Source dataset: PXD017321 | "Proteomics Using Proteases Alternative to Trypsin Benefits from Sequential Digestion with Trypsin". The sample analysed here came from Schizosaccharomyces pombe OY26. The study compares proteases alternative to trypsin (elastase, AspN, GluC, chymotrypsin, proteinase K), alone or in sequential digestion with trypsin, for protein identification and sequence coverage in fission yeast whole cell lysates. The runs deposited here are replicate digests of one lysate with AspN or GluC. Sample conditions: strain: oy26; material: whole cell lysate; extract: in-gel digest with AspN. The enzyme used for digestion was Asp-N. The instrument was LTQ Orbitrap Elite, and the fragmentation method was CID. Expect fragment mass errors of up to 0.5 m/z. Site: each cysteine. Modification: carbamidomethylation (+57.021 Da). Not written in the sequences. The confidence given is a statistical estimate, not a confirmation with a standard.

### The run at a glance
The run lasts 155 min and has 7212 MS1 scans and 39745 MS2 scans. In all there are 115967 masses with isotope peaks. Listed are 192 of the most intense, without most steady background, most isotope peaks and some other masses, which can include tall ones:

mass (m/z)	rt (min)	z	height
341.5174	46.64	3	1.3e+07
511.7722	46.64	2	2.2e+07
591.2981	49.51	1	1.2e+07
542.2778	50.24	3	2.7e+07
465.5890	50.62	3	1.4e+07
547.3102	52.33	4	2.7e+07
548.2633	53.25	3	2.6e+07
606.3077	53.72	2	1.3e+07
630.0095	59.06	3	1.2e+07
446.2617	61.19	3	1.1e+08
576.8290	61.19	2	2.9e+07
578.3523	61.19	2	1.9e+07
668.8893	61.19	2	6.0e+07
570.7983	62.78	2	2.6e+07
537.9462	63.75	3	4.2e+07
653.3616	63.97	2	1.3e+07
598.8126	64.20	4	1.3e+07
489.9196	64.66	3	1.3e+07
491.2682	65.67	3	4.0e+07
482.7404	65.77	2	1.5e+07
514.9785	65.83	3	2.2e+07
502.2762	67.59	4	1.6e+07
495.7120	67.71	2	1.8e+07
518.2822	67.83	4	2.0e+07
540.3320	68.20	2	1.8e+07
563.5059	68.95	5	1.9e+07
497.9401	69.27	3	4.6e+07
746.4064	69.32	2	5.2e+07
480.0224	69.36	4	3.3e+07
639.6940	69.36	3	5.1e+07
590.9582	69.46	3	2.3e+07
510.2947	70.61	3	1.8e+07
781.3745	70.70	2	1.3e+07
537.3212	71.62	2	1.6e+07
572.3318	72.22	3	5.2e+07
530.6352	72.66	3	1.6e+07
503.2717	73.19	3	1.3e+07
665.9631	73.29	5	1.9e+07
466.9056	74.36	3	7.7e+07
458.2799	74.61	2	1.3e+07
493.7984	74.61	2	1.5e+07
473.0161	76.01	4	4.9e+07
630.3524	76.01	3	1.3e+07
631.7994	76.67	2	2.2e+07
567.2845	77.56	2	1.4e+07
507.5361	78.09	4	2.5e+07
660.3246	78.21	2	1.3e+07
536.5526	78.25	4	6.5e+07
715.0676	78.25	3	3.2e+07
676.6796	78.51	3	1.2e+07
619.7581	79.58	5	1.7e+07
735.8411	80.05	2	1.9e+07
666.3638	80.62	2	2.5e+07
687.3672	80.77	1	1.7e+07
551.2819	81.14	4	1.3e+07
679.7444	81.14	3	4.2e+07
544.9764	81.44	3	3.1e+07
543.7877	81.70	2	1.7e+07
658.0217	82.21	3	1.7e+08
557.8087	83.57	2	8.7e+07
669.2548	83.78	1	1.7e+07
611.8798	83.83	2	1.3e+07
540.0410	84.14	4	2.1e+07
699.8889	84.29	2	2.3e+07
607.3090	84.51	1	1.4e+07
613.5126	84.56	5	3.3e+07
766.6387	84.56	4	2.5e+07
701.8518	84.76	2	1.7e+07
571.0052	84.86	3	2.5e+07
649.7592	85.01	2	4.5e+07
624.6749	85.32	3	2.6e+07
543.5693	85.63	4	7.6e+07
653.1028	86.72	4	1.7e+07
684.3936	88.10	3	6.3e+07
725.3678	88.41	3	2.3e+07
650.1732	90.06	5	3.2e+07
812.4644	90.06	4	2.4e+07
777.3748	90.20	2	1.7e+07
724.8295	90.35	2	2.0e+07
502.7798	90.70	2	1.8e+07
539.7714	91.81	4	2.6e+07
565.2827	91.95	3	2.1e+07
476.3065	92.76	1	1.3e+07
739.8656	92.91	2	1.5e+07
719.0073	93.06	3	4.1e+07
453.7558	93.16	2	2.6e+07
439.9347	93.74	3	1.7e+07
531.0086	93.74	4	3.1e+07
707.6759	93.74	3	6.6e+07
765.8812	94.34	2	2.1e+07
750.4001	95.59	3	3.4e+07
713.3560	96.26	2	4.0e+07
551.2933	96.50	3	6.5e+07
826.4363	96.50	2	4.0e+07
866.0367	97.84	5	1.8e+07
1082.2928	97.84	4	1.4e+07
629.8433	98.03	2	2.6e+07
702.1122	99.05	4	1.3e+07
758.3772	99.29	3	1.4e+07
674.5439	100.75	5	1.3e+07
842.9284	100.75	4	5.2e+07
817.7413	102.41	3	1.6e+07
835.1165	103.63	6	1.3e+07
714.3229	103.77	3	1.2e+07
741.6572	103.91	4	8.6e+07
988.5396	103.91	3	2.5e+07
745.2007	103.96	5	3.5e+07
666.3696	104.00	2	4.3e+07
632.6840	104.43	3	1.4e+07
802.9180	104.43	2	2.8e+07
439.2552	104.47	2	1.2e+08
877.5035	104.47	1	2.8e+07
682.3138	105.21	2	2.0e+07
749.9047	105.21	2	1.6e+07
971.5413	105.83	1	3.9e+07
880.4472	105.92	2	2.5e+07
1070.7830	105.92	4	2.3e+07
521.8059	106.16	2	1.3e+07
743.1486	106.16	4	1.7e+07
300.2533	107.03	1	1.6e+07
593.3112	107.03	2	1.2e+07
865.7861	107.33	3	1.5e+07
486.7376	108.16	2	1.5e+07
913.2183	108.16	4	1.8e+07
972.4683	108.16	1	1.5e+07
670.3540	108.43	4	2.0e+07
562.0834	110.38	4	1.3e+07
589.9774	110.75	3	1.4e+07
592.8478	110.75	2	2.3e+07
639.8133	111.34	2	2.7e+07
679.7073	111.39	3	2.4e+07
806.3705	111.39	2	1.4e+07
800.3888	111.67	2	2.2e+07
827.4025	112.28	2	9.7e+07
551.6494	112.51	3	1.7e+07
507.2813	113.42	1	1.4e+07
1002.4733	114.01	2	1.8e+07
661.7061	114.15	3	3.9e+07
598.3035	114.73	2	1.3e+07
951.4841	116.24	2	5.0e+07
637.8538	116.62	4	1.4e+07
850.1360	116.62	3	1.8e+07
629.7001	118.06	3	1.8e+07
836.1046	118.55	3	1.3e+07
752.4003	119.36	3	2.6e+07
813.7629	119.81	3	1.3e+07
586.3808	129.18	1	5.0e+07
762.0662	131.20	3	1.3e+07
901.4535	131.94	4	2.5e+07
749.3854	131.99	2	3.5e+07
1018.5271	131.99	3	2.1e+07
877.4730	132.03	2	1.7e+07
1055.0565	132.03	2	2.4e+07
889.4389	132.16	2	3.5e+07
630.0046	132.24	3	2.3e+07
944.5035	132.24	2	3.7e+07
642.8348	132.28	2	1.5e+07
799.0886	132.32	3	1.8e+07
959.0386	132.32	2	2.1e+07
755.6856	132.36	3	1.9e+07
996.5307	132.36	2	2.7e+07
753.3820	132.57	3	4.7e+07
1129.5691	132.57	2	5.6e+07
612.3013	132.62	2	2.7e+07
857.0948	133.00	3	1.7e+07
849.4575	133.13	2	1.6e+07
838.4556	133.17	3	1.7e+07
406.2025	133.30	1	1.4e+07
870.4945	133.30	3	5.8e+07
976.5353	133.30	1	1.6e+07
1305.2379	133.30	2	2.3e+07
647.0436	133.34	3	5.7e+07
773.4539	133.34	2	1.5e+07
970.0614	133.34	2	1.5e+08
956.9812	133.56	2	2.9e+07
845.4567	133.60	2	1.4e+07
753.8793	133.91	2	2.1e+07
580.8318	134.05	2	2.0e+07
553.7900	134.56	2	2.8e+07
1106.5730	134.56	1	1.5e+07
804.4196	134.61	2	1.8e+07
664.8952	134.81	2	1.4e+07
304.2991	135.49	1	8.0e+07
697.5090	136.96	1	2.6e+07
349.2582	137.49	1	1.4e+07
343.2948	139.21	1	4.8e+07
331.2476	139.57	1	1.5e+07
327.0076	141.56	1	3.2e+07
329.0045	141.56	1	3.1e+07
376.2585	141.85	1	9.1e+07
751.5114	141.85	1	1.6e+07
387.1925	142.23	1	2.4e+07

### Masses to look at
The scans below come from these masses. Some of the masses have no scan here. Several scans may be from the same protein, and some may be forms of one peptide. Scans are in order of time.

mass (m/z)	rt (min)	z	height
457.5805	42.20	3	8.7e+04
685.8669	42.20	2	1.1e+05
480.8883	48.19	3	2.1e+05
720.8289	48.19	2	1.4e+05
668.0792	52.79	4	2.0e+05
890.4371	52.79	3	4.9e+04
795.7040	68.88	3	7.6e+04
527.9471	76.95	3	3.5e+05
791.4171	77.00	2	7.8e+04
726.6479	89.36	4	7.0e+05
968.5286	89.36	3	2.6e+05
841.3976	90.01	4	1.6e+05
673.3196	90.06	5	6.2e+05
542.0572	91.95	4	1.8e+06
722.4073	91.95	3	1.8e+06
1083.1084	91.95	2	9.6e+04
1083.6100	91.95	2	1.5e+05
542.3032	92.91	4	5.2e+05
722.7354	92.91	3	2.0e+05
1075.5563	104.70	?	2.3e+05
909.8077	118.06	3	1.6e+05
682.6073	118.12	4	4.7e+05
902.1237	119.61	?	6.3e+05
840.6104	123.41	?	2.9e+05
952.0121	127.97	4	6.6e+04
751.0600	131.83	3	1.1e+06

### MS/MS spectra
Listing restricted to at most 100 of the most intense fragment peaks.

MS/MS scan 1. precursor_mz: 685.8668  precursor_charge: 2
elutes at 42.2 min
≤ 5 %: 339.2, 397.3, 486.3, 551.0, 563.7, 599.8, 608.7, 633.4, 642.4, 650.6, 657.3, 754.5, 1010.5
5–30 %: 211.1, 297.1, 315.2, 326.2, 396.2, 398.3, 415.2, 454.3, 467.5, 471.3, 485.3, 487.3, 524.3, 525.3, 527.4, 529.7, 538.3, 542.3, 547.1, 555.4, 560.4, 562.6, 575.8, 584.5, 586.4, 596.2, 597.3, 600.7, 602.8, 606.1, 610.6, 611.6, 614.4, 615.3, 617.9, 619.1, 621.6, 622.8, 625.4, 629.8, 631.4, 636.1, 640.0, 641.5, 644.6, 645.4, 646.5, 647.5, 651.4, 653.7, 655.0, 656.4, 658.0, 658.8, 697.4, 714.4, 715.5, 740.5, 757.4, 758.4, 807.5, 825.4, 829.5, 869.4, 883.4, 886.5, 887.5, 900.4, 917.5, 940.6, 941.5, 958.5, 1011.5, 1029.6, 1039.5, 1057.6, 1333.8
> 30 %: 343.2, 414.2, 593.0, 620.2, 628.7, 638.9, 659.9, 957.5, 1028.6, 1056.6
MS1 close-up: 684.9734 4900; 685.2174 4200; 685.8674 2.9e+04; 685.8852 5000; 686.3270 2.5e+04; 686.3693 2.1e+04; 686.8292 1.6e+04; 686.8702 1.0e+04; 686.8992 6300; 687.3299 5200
Plausible peptides:
- DAKVAETNAKPLN [confident]
From: Ribose-5-phosphate isomerase (rki1, Q9UTL3)
Annotated peaks: 297.1: b3-H2O+, 315.2: b3+, 326.2: y3-NH3+, 343.2: y3+, 396.2: b4-H2O+, 414.2: b4+, 415.2: b4+ M+1, 454.3: y4-NH3+, 471.3: y4+, 485.3: b5+, 486.3: b5+ M+1, 524.3: y5-H2O+, 542.3: y5+, 586.4: a6+, 593.0: y11++, 614.4: b6+, 615.3: b6+ M+1, 620.2: b12++, 628.7: y12++, 656.4: y6+, 657.3: y6+ M+1, 697.4: b7-H2O+, 715.5: b7+, 757.4: y7+, 758.4: y7+ M+1, 829.5: b8+, 869.4: y8-NH3+, 883.4: b9-NH3+, 886.5: y8+, 887.5: y8+ M+1, 900.4: b9+, 957.5: y9+, 958.5: y9+ M+1, 1010.5: b10-H2O+, 1011.5: b10-NH3+, 1028.6: b10+, 1029.6: b10+ M+1, 1039.5: y10-NH3+, 1056.6: y10+, 1057.6: y10+ M+1

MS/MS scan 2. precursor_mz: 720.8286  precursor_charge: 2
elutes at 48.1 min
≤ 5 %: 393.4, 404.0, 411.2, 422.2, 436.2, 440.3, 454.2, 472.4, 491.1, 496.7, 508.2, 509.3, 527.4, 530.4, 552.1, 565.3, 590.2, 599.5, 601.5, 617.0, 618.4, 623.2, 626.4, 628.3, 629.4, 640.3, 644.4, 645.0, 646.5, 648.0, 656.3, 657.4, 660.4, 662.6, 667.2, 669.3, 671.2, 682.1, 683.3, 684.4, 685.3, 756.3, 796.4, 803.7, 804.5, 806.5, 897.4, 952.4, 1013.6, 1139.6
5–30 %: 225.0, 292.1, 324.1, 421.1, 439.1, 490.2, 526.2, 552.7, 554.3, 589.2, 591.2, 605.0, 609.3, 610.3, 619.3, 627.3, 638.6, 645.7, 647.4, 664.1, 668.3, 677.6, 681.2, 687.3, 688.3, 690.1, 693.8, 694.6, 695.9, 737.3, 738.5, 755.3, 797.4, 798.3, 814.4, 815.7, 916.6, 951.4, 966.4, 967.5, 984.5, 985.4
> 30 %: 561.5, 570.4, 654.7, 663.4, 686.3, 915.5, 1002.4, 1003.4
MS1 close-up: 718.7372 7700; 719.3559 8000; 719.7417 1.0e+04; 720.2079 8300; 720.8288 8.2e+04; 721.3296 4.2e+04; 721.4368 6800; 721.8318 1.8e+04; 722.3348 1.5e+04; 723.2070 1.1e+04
Plausible peptides:
- DWHSTQPVREGE [confident]
From: Probable phosphoadenosine phosphosulfate reductase (met16, Q10270)
Annotated peaks: 411.2: a3+, 421.1: b3-H2O+, 422.2: b3-H2O+ M+1, 439.1: b3+, 440.3: b3+ M+1, 490.2: y4+, 491.1: y4+ M+1, 508.2: b4-H2O+, 526.2: b4+, 527.4: b4+ M+1, 554.3: b9++, 561.5: y10-H2O++, 570.4: y10++, 589.2: y5+, 590.2: y5+ M+1, 609.3: b5-H2O+, 627.3: b5+, 628.3: b5+ M+1, 647.4: b11++, 663.4: y11++, 668.3: y6-H2O+, 686.3: y6+, 687.3: y6+ M+1, 737.3: b6-H2O+, 738.5: b6-H2O+ M+1, 755.3: b6+, 756.3: b6+ M+1, 796.4: y7-H2O+, 797.4: y7-NH3+, 798.3: y7-NH3+ M+1, 814.4: y7+, 897.4: y8-H2O+, 915.5: y8+, 916.6: y8+ M+1, 951.4: b8+, 952.4: b8+ M+1, 984.5: y9-H2O+, 1002.4: y9+, 1003.4: y9+ M+1, 1139.6: y10+

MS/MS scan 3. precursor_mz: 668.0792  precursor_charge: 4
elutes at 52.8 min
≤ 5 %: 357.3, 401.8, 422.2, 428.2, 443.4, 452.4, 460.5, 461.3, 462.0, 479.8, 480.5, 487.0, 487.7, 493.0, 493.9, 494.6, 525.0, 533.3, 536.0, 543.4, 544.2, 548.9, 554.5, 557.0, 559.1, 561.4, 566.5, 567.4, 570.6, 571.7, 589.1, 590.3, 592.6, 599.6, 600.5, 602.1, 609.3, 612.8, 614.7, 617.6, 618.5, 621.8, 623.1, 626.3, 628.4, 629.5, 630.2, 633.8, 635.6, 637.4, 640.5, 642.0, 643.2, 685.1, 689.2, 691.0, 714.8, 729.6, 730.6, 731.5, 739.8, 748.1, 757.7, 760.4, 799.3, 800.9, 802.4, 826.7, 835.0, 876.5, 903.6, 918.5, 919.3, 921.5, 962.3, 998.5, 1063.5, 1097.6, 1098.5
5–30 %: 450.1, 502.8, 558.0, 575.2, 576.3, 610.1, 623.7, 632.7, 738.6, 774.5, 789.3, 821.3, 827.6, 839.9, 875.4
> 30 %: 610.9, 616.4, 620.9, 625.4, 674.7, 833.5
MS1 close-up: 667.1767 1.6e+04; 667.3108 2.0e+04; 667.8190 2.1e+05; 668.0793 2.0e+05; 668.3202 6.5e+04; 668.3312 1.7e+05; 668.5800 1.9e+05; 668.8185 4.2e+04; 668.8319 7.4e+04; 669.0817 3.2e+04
Plausible peptides:
- TAPSATAFSSATTQPTTEGNASMRKR [confident]
From: Probable acyl-CoA desaturase (SPCC1281.06c, O94523)
Annotated peaks: 428.2: b5+, 575.2: y10++, 674.7: y12++, 738.6: y13++, 789.3: y14++, 833.5: y24+++, 839.9: y15++, 918.5: y17++

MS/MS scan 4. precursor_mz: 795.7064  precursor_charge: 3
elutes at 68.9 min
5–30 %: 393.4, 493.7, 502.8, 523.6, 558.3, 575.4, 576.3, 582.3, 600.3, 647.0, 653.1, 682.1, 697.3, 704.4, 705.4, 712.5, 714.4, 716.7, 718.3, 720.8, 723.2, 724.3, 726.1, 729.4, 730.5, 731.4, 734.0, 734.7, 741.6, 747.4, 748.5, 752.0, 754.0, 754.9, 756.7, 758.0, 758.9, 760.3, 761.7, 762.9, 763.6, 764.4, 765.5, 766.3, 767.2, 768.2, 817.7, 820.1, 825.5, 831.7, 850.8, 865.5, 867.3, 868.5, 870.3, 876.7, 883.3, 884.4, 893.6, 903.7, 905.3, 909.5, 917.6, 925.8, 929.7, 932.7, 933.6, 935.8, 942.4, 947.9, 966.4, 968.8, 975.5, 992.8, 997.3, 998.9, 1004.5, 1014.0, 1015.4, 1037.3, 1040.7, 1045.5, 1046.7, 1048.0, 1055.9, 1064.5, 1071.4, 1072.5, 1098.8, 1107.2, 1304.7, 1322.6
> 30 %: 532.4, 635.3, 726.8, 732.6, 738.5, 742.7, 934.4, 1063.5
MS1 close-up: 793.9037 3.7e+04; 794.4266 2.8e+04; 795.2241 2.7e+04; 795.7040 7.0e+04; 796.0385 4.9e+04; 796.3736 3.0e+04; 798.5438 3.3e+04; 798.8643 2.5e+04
Compared with scan 3, the neutral mass is about 284.19 Da lighter. Shifted by that mass, divided by the ion's charge: that scan's y12++ to 532.4 (y10++ here), y14++ to 647.0 (y12++ here), y15++ to 697.3 (y13++ here).
Plausible peptides:
- TAPSATAFSSATTQPTTEGNASMR [confident]
From: Probable acyl-CoA desaturase (SPCC1281.06c, O94523)
Annotated peaks: 393.4: y3+, 532.4: y10++, 582.3: b7-H2O+, 600.3: b7+, 635.3: y6+, 647.0: y12++, 697.3: y13++, 729.4: b8-H2O+, 732.6: y14++, 747.4: b8+ or y7-NH3+, 764.4: y7+, 820.1: y16++, 865.5: y8+, 893.6: y17++, 966.4: y9+, 997.3: b21++, 1040.7: b22++, 1063.5: y10+, 1064.5: y10+ M+1, 1107.2: y22++, 1322.6: b14+

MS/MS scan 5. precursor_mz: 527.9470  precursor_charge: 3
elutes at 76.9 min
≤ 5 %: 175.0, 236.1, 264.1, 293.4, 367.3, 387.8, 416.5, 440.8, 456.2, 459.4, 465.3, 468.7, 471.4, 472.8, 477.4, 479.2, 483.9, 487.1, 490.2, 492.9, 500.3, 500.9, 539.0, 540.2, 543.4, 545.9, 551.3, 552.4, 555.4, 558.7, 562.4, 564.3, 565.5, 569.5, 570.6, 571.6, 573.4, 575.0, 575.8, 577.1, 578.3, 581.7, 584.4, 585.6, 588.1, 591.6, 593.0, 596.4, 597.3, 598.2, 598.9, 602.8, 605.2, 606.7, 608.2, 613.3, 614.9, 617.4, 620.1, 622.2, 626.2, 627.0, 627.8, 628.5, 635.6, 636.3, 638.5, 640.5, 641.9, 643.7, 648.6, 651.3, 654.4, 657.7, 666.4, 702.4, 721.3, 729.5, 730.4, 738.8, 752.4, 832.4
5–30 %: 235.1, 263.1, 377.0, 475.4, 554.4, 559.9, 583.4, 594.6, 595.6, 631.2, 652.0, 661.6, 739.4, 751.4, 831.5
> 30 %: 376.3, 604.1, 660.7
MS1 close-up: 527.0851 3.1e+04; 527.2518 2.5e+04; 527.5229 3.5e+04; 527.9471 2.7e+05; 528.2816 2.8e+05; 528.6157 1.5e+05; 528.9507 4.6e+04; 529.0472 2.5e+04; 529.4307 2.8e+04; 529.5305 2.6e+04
Plausible peptides:
- DFLVKVEPASRAYS [confident]
From: Probable phosphoadenosine phosphosulfate reductase (met16, Q10270)
Annotated peaks: 235.1: a2+, 263.1: b2+, 376.3: b3+ or y7++, 475.4: b4+, 554.4: y10++, 583.4: y5+, 604.1: y11++, 654.4: y6+, 660.7: y12++, 751.4: y7+, 752.4: y7+ M+1, 831.5: b7+, 832.4: b7+ M+1

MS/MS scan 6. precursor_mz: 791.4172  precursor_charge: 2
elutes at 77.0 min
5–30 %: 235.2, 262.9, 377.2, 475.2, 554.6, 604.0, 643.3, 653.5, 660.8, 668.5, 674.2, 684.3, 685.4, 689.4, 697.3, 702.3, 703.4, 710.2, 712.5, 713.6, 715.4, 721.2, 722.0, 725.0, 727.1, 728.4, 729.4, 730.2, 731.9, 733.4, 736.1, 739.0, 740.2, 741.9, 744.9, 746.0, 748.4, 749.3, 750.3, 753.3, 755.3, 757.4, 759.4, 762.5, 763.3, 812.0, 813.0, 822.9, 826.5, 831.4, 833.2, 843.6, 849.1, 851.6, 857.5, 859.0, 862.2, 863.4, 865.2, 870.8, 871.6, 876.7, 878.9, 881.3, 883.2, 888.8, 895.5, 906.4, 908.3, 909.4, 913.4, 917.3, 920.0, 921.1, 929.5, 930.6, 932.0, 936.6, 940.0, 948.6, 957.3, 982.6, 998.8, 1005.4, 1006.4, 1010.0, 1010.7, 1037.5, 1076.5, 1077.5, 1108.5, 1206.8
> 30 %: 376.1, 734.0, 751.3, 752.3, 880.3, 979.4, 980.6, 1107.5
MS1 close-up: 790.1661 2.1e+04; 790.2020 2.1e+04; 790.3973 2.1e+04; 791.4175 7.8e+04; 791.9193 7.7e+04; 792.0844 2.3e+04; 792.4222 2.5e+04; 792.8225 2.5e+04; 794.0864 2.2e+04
Same neutral mass as scan 5, in a different charge state and at about the same time. The peaks in common include scan 5's b2+, b4+, b7+, y7+ and y11++.
Plausible peptides:
- DFLVKVEPASRAYS [confident]
From: Probable phosphoadenosine phosphosulfate reductase (met16, Q10270)
Annotated peaks: 262.9: b2+, 376.1: b3+, 377.2: b3+ M+1, 475.2: b4+, 604.0: y11++, 684.3: b6-H2O+, 702.3: b6+, 703.4: b6+ M+1, 734.0: y13++, 739.0: b13++, 751.3: y7+, 752.3: y7+ M+1, 831.4: b7+, 880.3: y8+, 881.3: y8+ M+1, 979.4: y9+, 1107.5: y10+, 1108.5: y10+ M+1

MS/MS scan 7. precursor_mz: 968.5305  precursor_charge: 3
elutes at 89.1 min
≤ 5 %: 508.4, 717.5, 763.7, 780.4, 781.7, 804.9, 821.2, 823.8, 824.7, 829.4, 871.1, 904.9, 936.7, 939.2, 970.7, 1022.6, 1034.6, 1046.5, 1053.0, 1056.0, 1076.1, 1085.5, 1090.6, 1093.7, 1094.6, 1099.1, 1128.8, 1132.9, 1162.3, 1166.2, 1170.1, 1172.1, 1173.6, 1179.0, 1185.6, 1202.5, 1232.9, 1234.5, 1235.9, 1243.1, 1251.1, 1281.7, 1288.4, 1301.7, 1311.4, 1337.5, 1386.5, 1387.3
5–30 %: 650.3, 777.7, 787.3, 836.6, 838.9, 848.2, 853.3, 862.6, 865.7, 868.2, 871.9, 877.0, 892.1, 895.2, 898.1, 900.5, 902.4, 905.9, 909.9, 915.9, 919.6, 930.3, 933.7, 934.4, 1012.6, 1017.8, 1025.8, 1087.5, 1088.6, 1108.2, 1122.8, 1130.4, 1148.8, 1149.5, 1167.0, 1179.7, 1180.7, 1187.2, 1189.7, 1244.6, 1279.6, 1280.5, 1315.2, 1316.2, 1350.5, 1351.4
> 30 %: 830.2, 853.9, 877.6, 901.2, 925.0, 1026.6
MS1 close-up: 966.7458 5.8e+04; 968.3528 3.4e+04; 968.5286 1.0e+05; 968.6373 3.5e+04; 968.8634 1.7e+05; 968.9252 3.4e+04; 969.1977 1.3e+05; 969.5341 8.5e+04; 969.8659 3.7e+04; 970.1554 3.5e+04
Plausible peptides:
- DTQGQKIVRVGEQITRIQPPIEAAAAN [confident]
From: Probable acyl-CoA desaturase (SPCC1281.06c, O94523)
Annotated peaks: 830.2: b22+++, 853.3: y9+, 853.9: y24+++, 877.6: b24+++, 901.2: b25+++, 905.9: b16++, 930.3: y26+++ or y18-H2O++, 1026.6: b9+, 1179.7: b21++, 1244.6: b22++, 1280.5: y24++, 1315.2: b24++

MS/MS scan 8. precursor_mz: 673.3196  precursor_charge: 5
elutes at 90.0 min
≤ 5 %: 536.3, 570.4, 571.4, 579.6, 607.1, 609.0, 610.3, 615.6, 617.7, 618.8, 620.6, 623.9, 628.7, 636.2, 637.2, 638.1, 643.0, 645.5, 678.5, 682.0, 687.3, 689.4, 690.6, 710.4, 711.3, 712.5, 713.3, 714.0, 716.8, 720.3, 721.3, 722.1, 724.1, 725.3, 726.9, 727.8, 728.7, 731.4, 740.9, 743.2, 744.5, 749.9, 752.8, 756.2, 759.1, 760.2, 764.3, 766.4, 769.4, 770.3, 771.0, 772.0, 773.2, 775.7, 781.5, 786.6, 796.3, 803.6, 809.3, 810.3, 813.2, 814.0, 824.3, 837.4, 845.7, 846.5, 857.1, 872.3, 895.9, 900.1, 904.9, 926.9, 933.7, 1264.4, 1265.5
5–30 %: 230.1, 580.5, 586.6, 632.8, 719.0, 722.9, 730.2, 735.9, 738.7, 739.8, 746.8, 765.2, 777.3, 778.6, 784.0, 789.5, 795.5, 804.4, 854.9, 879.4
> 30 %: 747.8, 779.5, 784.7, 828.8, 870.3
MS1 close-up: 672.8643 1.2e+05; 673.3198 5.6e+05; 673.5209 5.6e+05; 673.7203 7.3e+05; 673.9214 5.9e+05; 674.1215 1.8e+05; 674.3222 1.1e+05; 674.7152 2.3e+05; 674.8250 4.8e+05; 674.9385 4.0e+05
Plausible peptides:
- DDTNSARNHFITALVTLGEGNHNYHHAFPN [fairly confident]
From: Probable acyl-CoA desaturase (SPCC1281.06c, O94523)
Annotated peaks: 230.1: y2+, 586.6: b16+++, 747.8: y13++, 784.7: y21+++, 828.8: b15++, 854.9: y15++, 870.3: b16-H2O++, 879.4: b16++

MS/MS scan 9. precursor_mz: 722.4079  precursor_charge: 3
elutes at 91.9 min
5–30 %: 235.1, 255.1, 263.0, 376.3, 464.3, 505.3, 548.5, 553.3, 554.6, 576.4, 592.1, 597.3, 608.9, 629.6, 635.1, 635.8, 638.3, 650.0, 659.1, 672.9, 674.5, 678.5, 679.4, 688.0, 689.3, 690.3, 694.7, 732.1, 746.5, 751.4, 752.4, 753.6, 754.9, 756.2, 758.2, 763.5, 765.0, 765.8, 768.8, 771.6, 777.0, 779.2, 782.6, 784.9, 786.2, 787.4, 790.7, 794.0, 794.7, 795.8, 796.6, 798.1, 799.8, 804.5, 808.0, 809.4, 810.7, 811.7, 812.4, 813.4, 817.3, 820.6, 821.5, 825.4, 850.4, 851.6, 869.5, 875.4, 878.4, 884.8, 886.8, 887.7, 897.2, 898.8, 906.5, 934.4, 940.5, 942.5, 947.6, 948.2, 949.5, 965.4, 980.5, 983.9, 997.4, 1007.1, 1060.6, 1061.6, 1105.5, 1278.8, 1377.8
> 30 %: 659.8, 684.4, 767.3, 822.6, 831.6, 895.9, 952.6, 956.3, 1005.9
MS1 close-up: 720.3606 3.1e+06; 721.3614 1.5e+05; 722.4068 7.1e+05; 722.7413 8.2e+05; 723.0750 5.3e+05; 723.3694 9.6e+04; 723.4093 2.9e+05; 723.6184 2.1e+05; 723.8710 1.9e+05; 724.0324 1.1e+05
Plausible peptides:
- DFLEQSKTRPLVLINGVVH [confident]
From: Probable acyl-CoA desaturase (SPCC1281.06c, O94523)
Annotated peaks: 235.1: a2+, 255.1: y2+, 263.0: b2+, 376.3: b3+ or y7++, 505.3: b4+, 553.3: b9++, 608.9: y11++, 638.3: y6+, 659.8: y12++, 684.4: y18+++, 751.4: y7+, 767.3: y14++, 850.4: y8+, 895.9: y16++, 906.5: b16++, 949.5: b8+, 956.3: b17++, 1005.9: b18++, 1060.6: y10+, 1105.5: b9+

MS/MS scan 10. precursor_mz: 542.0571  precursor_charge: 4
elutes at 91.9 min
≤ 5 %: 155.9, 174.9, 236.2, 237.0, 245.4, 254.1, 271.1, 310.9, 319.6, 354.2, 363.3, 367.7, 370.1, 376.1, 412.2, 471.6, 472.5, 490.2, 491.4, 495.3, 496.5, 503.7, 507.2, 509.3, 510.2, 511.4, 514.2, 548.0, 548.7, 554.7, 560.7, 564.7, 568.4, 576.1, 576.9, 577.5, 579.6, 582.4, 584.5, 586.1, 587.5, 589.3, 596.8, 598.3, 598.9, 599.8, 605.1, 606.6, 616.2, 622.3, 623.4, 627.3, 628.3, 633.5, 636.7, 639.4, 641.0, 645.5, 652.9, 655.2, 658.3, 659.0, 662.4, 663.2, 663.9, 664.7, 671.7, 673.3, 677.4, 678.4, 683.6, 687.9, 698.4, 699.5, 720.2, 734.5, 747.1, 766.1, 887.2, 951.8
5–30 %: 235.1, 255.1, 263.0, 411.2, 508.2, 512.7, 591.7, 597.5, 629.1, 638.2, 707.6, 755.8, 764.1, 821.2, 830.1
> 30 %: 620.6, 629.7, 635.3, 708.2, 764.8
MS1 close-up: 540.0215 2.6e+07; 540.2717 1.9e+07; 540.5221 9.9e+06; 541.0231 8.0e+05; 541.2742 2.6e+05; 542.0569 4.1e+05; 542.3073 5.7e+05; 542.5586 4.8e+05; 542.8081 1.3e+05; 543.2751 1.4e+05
The same neutral mass as scan 9, in a different charge state and at about the same time. The peaks in common include scan 9's b2+, y2+ and y6+.
Plausible peptides:
- DFLEQSKTRPLVLINGVVH [confident]
From: Probable acyl-CoA desaturase (SPCC1281.06c, O94523)
Annotated peaks: 155.9: y1+, 235.1: a2+, 255.1: y2+, 263.0: b2+, 376.1: b3+, 411.2: y4+, 412.2: y4+ M+1, 508.2: y5-NH3+, 509.3: y5-NH3+ M+1, 597.5: y16+++, 616.2: b5-NH3+, 635.3: y17+++, 638.2: y6+, 639.4: y6+ M+1, 658.3: b11++, 708.2: b12++, 720.2: b6+, 755.8: b13-H2O++ or b13-NH3++, 764.8: b13++, 821.2: b14++

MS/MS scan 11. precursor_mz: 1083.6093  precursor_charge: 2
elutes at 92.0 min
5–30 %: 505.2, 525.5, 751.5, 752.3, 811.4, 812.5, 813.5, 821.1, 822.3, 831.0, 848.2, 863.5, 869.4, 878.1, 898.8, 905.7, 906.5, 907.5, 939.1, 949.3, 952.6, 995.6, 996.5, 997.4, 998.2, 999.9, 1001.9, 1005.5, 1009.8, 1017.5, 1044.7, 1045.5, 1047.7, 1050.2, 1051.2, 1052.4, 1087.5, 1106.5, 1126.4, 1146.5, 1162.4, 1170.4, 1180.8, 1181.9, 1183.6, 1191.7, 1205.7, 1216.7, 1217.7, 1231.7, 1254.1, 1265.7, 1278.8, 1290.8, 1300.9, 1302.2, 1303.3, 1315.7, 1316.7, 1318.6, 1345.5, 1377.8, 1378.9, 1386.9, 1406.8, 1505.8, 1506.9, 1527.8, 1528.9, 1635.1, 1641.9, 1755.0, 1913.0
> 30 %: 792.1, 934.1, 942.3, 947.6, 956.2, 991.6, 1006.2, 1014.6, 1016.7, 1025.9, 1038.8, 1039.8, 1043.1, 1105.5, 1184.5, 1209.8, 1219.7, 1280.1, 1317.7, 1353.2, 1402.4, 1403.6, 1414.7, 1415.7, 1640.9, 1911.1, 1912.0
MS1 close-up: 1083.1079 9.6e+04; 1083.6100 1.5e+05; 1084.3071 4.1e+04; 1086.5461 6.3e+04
Plausible peptides:
- DFLEQSKTRPLVLINGVVH with an M+1 precursor [confident]
From: Probable acyl-CoA desaturase (SPCC1281.06c, O94523)
Annotated peaks: 505.2: b4+, 751.5: y7+, 821.1: b14++, 831.0: y15++, 878.1: b15++, 949.3: b8+, 956.2: b17++, 1025.9: y18++, 1087.5: b9-H2O+, 1105.5: b9+, 1106.5: b9+ M+1, 1216.7: y11+, 1315.7: b11+, 1316.7: b11+ M+1, 1317.7: y12+, 1318.6: y12+ M+1, 1414.7: b12+, 1415.7: b12+ M+1, 1527.8: b13+, 1528.9: b13+ M+1, 1640.9: b14+, 1641.9: b14+ M+1, 1755.0: b15+, 1911.1: b17+, 1912.0: b17+ M+1

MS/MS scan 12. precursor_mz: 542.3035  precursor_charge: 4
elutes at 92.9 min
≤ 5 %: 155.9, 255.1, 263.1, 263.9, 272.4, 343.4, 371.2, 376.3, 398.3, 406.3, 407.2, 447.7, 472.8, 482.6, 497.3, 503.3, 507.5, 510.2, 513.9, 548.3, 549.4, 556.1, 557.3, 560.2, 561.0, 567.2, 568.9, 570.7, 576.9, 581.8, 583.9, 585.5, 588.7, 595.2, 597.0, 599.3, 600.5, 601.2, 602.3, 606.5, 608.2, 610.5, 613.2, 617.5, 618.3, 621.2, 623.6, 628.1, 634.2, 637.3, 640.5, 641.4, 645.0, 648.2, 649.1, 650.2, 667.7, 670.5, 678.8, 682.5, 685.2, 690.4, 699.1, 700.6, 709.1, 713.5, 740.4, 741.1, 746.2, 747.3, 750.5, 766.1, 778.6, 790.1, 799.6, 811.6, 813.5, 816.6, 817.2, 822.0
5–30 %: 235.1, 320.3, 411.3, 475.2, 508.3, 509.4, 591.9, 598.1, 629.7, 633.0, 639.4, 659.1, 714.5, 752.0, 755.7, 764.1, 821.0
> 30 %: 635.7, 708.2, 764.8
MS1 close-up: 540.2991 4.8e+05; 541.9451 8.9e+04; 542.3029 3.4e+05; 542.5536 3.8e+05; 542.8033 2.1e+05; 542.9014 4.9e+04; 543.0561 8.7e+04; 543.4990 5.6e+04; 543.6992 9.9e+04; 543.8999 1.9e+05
Compared with scan 10, this peptide measures about 0.99 Da heavier. The peaks in common include scan 10's b2+, b12++, b13++, y1+, y2+, y4+ and y17+++.
Plausible peptides:
- DFLEQSKTRPLVLIN[Deamidated]GVVH [fairly confident]
From: Probable acyl-CoA desaturase (SPCC1281.06c, O94523)
Annotated peaks: 155.9: y1+, 255.1: y2+, 263.1: b2+, 411.3: y4+, 475.2: b8++, 598.1: y16+++, 629.7: y17-H2O+++ or y17-NH3+++, 633.0: b5+, 634.2: b5+ M+1, 635.7: y17+++, 639.4: y6+, 640.5: y6+ M+1, 708.2: b12++, 764.8: b13++

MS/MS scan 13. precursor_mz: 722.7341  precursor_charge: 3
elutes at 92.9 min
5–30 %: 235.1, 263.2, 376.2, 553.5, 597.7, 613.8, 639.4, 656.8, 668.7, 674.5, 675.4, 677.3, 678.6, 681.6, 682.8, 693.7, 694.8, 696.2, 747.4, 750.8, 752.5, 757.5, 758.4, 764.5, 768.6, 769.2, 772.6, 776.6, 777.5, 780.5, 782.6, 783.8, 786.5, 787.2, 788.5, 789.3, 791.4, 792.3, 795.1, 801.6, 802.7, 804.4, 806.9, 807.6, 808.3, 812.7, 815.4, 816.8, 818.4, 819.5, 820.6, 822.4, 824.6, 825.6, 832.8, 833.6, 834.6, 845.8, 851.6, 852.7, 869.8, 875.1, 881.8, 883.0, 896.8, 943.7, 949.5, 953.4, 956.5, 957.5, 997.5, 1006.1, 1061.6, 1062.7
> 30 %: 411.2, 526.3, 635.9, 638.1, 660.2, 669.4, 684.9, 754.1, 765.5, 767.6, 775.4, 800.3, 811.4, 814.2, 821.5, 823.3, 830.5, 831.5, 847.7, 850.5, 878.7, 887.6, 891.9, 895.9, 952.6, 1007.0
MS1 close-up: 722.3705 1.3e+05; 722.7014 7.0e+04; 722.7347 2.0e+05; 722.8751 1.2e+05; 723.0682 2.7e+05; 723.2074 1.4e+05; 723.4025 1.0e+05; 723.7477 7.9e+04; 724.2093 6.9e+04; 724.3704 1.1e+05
The same neutral mass as scan 12, in a different charge state and at about the same time. Shared peaks include scan 12's b2+, b13++, y4+ and y6+.
Plausible peptides:
- DFLEQSKTRPLVLIN[Deamidated]GVVH [confident]
From: Probable acyl-CoA desaturase (SPCC1281.06c, O94523)
Annotated peaks: 235.1: a2+, 263.2: b2+, 376.2: b3+, 411.2: y4+, 526.3: y5+, 553.5: b9++, 638.1: b17+++, 639.4: y6+, 660.2: y12++, 752.5: y7+, 764.5: b13++, 767.6: y14++, 831.5: y15++, 878.7: b15++, 895.9: y16++, 949.5: b8+, 952.6: y17++, 956.5: b17++, 1006.1: b18++, 1061.6: y10+

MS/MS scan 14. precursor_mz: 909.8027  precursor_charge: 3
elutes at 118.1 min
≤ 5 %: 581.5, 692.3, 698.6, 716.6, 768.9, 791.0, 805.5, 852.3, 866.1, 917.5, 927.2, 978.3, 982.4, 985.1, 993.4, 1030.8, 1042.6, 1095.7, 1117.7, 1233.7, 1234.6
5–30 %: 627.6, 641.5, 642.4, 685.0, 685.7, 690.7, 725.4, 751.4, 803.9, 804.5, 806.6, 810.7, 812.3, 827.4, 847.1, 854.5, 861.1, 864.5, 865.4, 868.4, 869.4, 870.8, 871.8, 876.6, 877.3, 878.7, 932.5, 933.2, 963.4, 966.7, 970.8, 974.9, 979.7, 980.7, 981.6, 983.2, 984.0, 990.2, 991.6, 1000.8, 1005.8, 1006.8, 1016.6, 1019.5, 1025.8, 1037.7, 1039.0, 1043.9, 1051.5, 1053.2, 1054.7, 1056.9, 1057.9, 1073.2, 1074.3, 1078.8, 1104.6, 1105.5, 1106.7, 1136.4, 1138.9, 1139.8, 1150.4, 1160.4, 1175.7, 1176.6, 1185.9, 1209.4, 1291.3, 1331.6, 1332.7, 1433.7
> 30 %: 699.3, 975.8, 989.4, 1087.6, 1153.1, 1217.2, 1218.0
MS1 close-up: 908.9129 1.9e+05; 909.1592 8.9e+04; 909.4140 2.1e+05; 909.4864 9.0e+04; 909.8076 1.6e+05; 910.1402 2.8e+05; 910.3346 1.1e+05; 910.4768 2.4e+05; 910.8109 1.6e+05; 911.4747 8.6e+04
Plausible peptides:
- DRWRAKLNWGIPLEQLPVMEFE [fairly confident]
From: Probable acyl-CoA desaturase (SPCC1281.06c, O94523)
Annotated peaks: 642.4: b10++, 699.3: b11++, 751.4: y6+, 861.1: b21+++, 864.5: y7+, 868.4: b14++, 932.5: b15++, 989.4: b16++, 1087.6: b18++, 1153.1: b19++, 1217.2: b20++, 1234.6: y10+, 1331.6: y11+, 1332.7: y11+ M+1

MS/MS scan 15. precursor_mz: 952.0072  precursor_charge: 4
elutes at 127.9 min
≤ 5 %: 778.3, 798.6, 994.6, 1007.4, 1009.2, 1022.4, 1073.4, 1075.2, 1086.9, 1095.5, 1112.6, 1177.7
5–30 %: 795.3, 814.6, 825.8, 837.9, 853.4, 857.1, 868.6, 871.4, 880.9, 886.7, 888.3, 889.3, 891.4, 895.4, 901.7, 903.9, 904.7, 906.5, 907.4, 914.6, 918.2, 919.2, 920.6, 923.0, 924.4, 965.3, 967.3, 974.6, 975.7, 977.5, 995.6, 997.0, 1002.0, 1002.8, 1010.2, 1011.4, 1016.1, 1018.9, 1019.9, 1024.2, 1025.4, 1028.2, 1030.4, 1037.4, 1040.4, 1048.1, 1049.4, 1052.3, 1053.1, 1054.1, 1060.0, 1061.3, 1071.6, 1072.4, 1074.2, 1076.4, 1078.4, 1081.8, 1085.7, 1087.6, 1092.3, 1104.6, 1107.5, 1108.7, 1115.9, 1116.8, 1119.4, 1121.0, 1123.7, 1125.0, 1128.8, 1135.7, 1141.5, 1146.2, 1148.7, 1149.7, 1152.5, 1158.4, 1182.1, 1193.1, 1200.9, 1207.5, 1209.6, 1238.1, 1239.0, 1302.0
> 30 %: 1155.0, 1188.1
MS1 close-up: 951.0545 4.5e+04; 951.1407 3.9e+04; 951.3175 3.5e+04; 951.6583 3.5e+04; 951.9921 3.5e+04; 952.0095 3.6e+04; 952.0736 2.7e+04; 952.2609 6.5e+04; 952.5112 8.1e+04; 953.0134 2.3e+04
Plausible peptides:
- DEVDDNLQCIKGGGACLFQ[Deamidated]EKLIAFLAKRLVIVA [tentative]
- DEVDDN[Deamidated]LQCIKGGGACLFQEKLIAFLAKRLVIVA [doubtful]
- DEVDDNLQ[Deamidated]CIKGGGACLFQEKLIAFLAKRLVIVA [doubtful]
- DEVDDNLQCIKGGGACLFQEKLIAFLAKRLVIVA with an M+1 precursor [doubtful]
From: Ribose-5-phosphate isomerase (rki1, Q9UTL3), if the peptide is right
Annotated peaks for the leading candidate: 798.6: y7+, 997.0: b18++, 1037.4: y18++, 1155.0: y31+++, 1188.1: y32+++

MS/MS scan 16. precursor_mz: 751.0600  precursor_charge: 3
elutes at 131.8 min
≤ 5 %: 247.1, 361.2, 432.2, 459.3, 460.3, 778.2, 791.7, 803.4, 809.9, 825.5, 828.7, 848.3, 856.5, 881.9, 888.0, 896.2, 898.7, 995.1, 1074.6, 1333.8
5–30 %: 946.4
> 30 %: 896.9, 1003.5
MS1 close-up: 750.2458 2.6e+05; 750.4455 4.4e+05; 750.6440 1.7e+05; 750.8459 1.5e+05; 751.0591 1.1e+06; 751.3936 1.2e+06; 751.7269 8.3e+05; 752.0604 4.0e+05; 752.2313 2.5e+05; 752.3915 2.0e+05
Plausible peptides:
- DMNVPLIFINTLHHFPETL [fairly confident]
From: Probable phosphoadenosine phosphosulfate reductase (met16, Q10270)
Annotated peaks: 247.1: b2+, 361.2: b3+, 459.3: y4+, 460.3: b4+, 848.3: y14++, 896.9: b15++ or y15++, 946.4: y16++, 1003.5: y17++

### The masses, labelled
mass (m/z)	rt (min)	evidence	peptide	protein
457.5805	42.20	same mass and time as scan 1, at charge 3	DAKVAETNAKPLN	rki1
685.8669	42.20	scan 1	DAKVAETNAKPLN	rki1
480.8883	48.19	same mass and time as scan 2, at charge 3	DWHSTQPVREGE	met16
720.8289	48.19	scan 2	DWHSTQPVREGE	met16
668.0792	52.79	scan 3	TAPSATAFSSATTQPTTEGNASMRKR	SPCC1281.06c
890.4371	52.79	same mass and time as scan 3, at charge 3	TAPSATAFSSATTQPTTEGNASMRKR	SPCC1281.06c
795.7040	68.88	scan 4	TAPSATAFSSATTQPTTEGNASMR	SPCC1281.06c
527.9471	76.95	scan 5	DFLVKVEPASRAYS	met16
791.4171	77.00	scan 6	DFLVKVEPASRAYS	met16
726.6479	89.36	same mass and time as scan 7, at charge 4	DTQGQKIVRVGEQITRIQPPIEAAAAN	SPCC1281.06c
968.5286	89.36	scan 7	DTQGQKIVRVGEQITRIQPPIEAAAAN	SPCC1281.06c
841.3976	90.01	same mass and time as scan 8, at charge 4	DDTNSARNHFITALVTLGEGNHNYHHAFPN	SPCC1281.06c
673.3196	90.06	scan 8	DDTNSARNHFITALVTLGEGNHNYHHAFPN	SPCC1281.06c
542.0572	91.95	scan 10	DFLEQSKTRPLVLINGVVH	SPCC1281.06c
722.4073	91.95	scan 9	DFLEQSKTRPLVLINGVVH	SPCC1281.06c
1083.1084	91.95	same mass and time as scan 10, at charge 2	DFLEQSKTRPLVLINGVVH	SPCC1281.06c
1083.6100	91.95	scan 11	DFLEQSKTRPLVLINGVVH with an M+1 precursor	SPCC1281.06c
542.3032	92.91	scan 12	DFLEQSKTRPLVLIN[Deamidated]GVVH	SPCC1281.06c
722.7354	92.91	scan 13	DFLEQSKTRPLVLIN[Deamidated]GVVH	SPCC1281.06c
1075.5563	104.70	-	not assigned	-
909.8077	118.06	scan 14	DRWRAKLNWGIPLEQLPVMEFE	SPCC1281.06c
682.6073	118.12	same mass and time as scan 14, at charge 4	DRWRAKLNWGIPLEQLPVMEFE	SPCC1281.06c
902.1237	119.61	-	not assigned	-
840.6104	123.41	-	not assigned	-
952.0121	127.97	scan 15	DEVDDNLQCIKGGGACLFQ[Deamidated]EKLIAFLAKRLVIVA (only a guess)	rki1, if the peptide is right
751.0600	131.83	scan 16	DMNVPLIFINTLHHFPETL	met16

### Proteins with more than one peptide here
- Scans 2, 5, 6 and 16: 3 peptides of Probable phosphoadenosine phosphosulfate reductase (met16, Q10270). These scans cover residues 69-87, 133-146 and 215-226 of its 266 residues.
- Scans 3, 4, 7, 8, 9, 10, 11, 12, 13 and 14: 6 peptides of Probable acyl-CoA desaturase (SPCC1281.06c, O94523). These scans cover residues 2-27, 263-292, 343-383 and 453-479 of its 479 residues.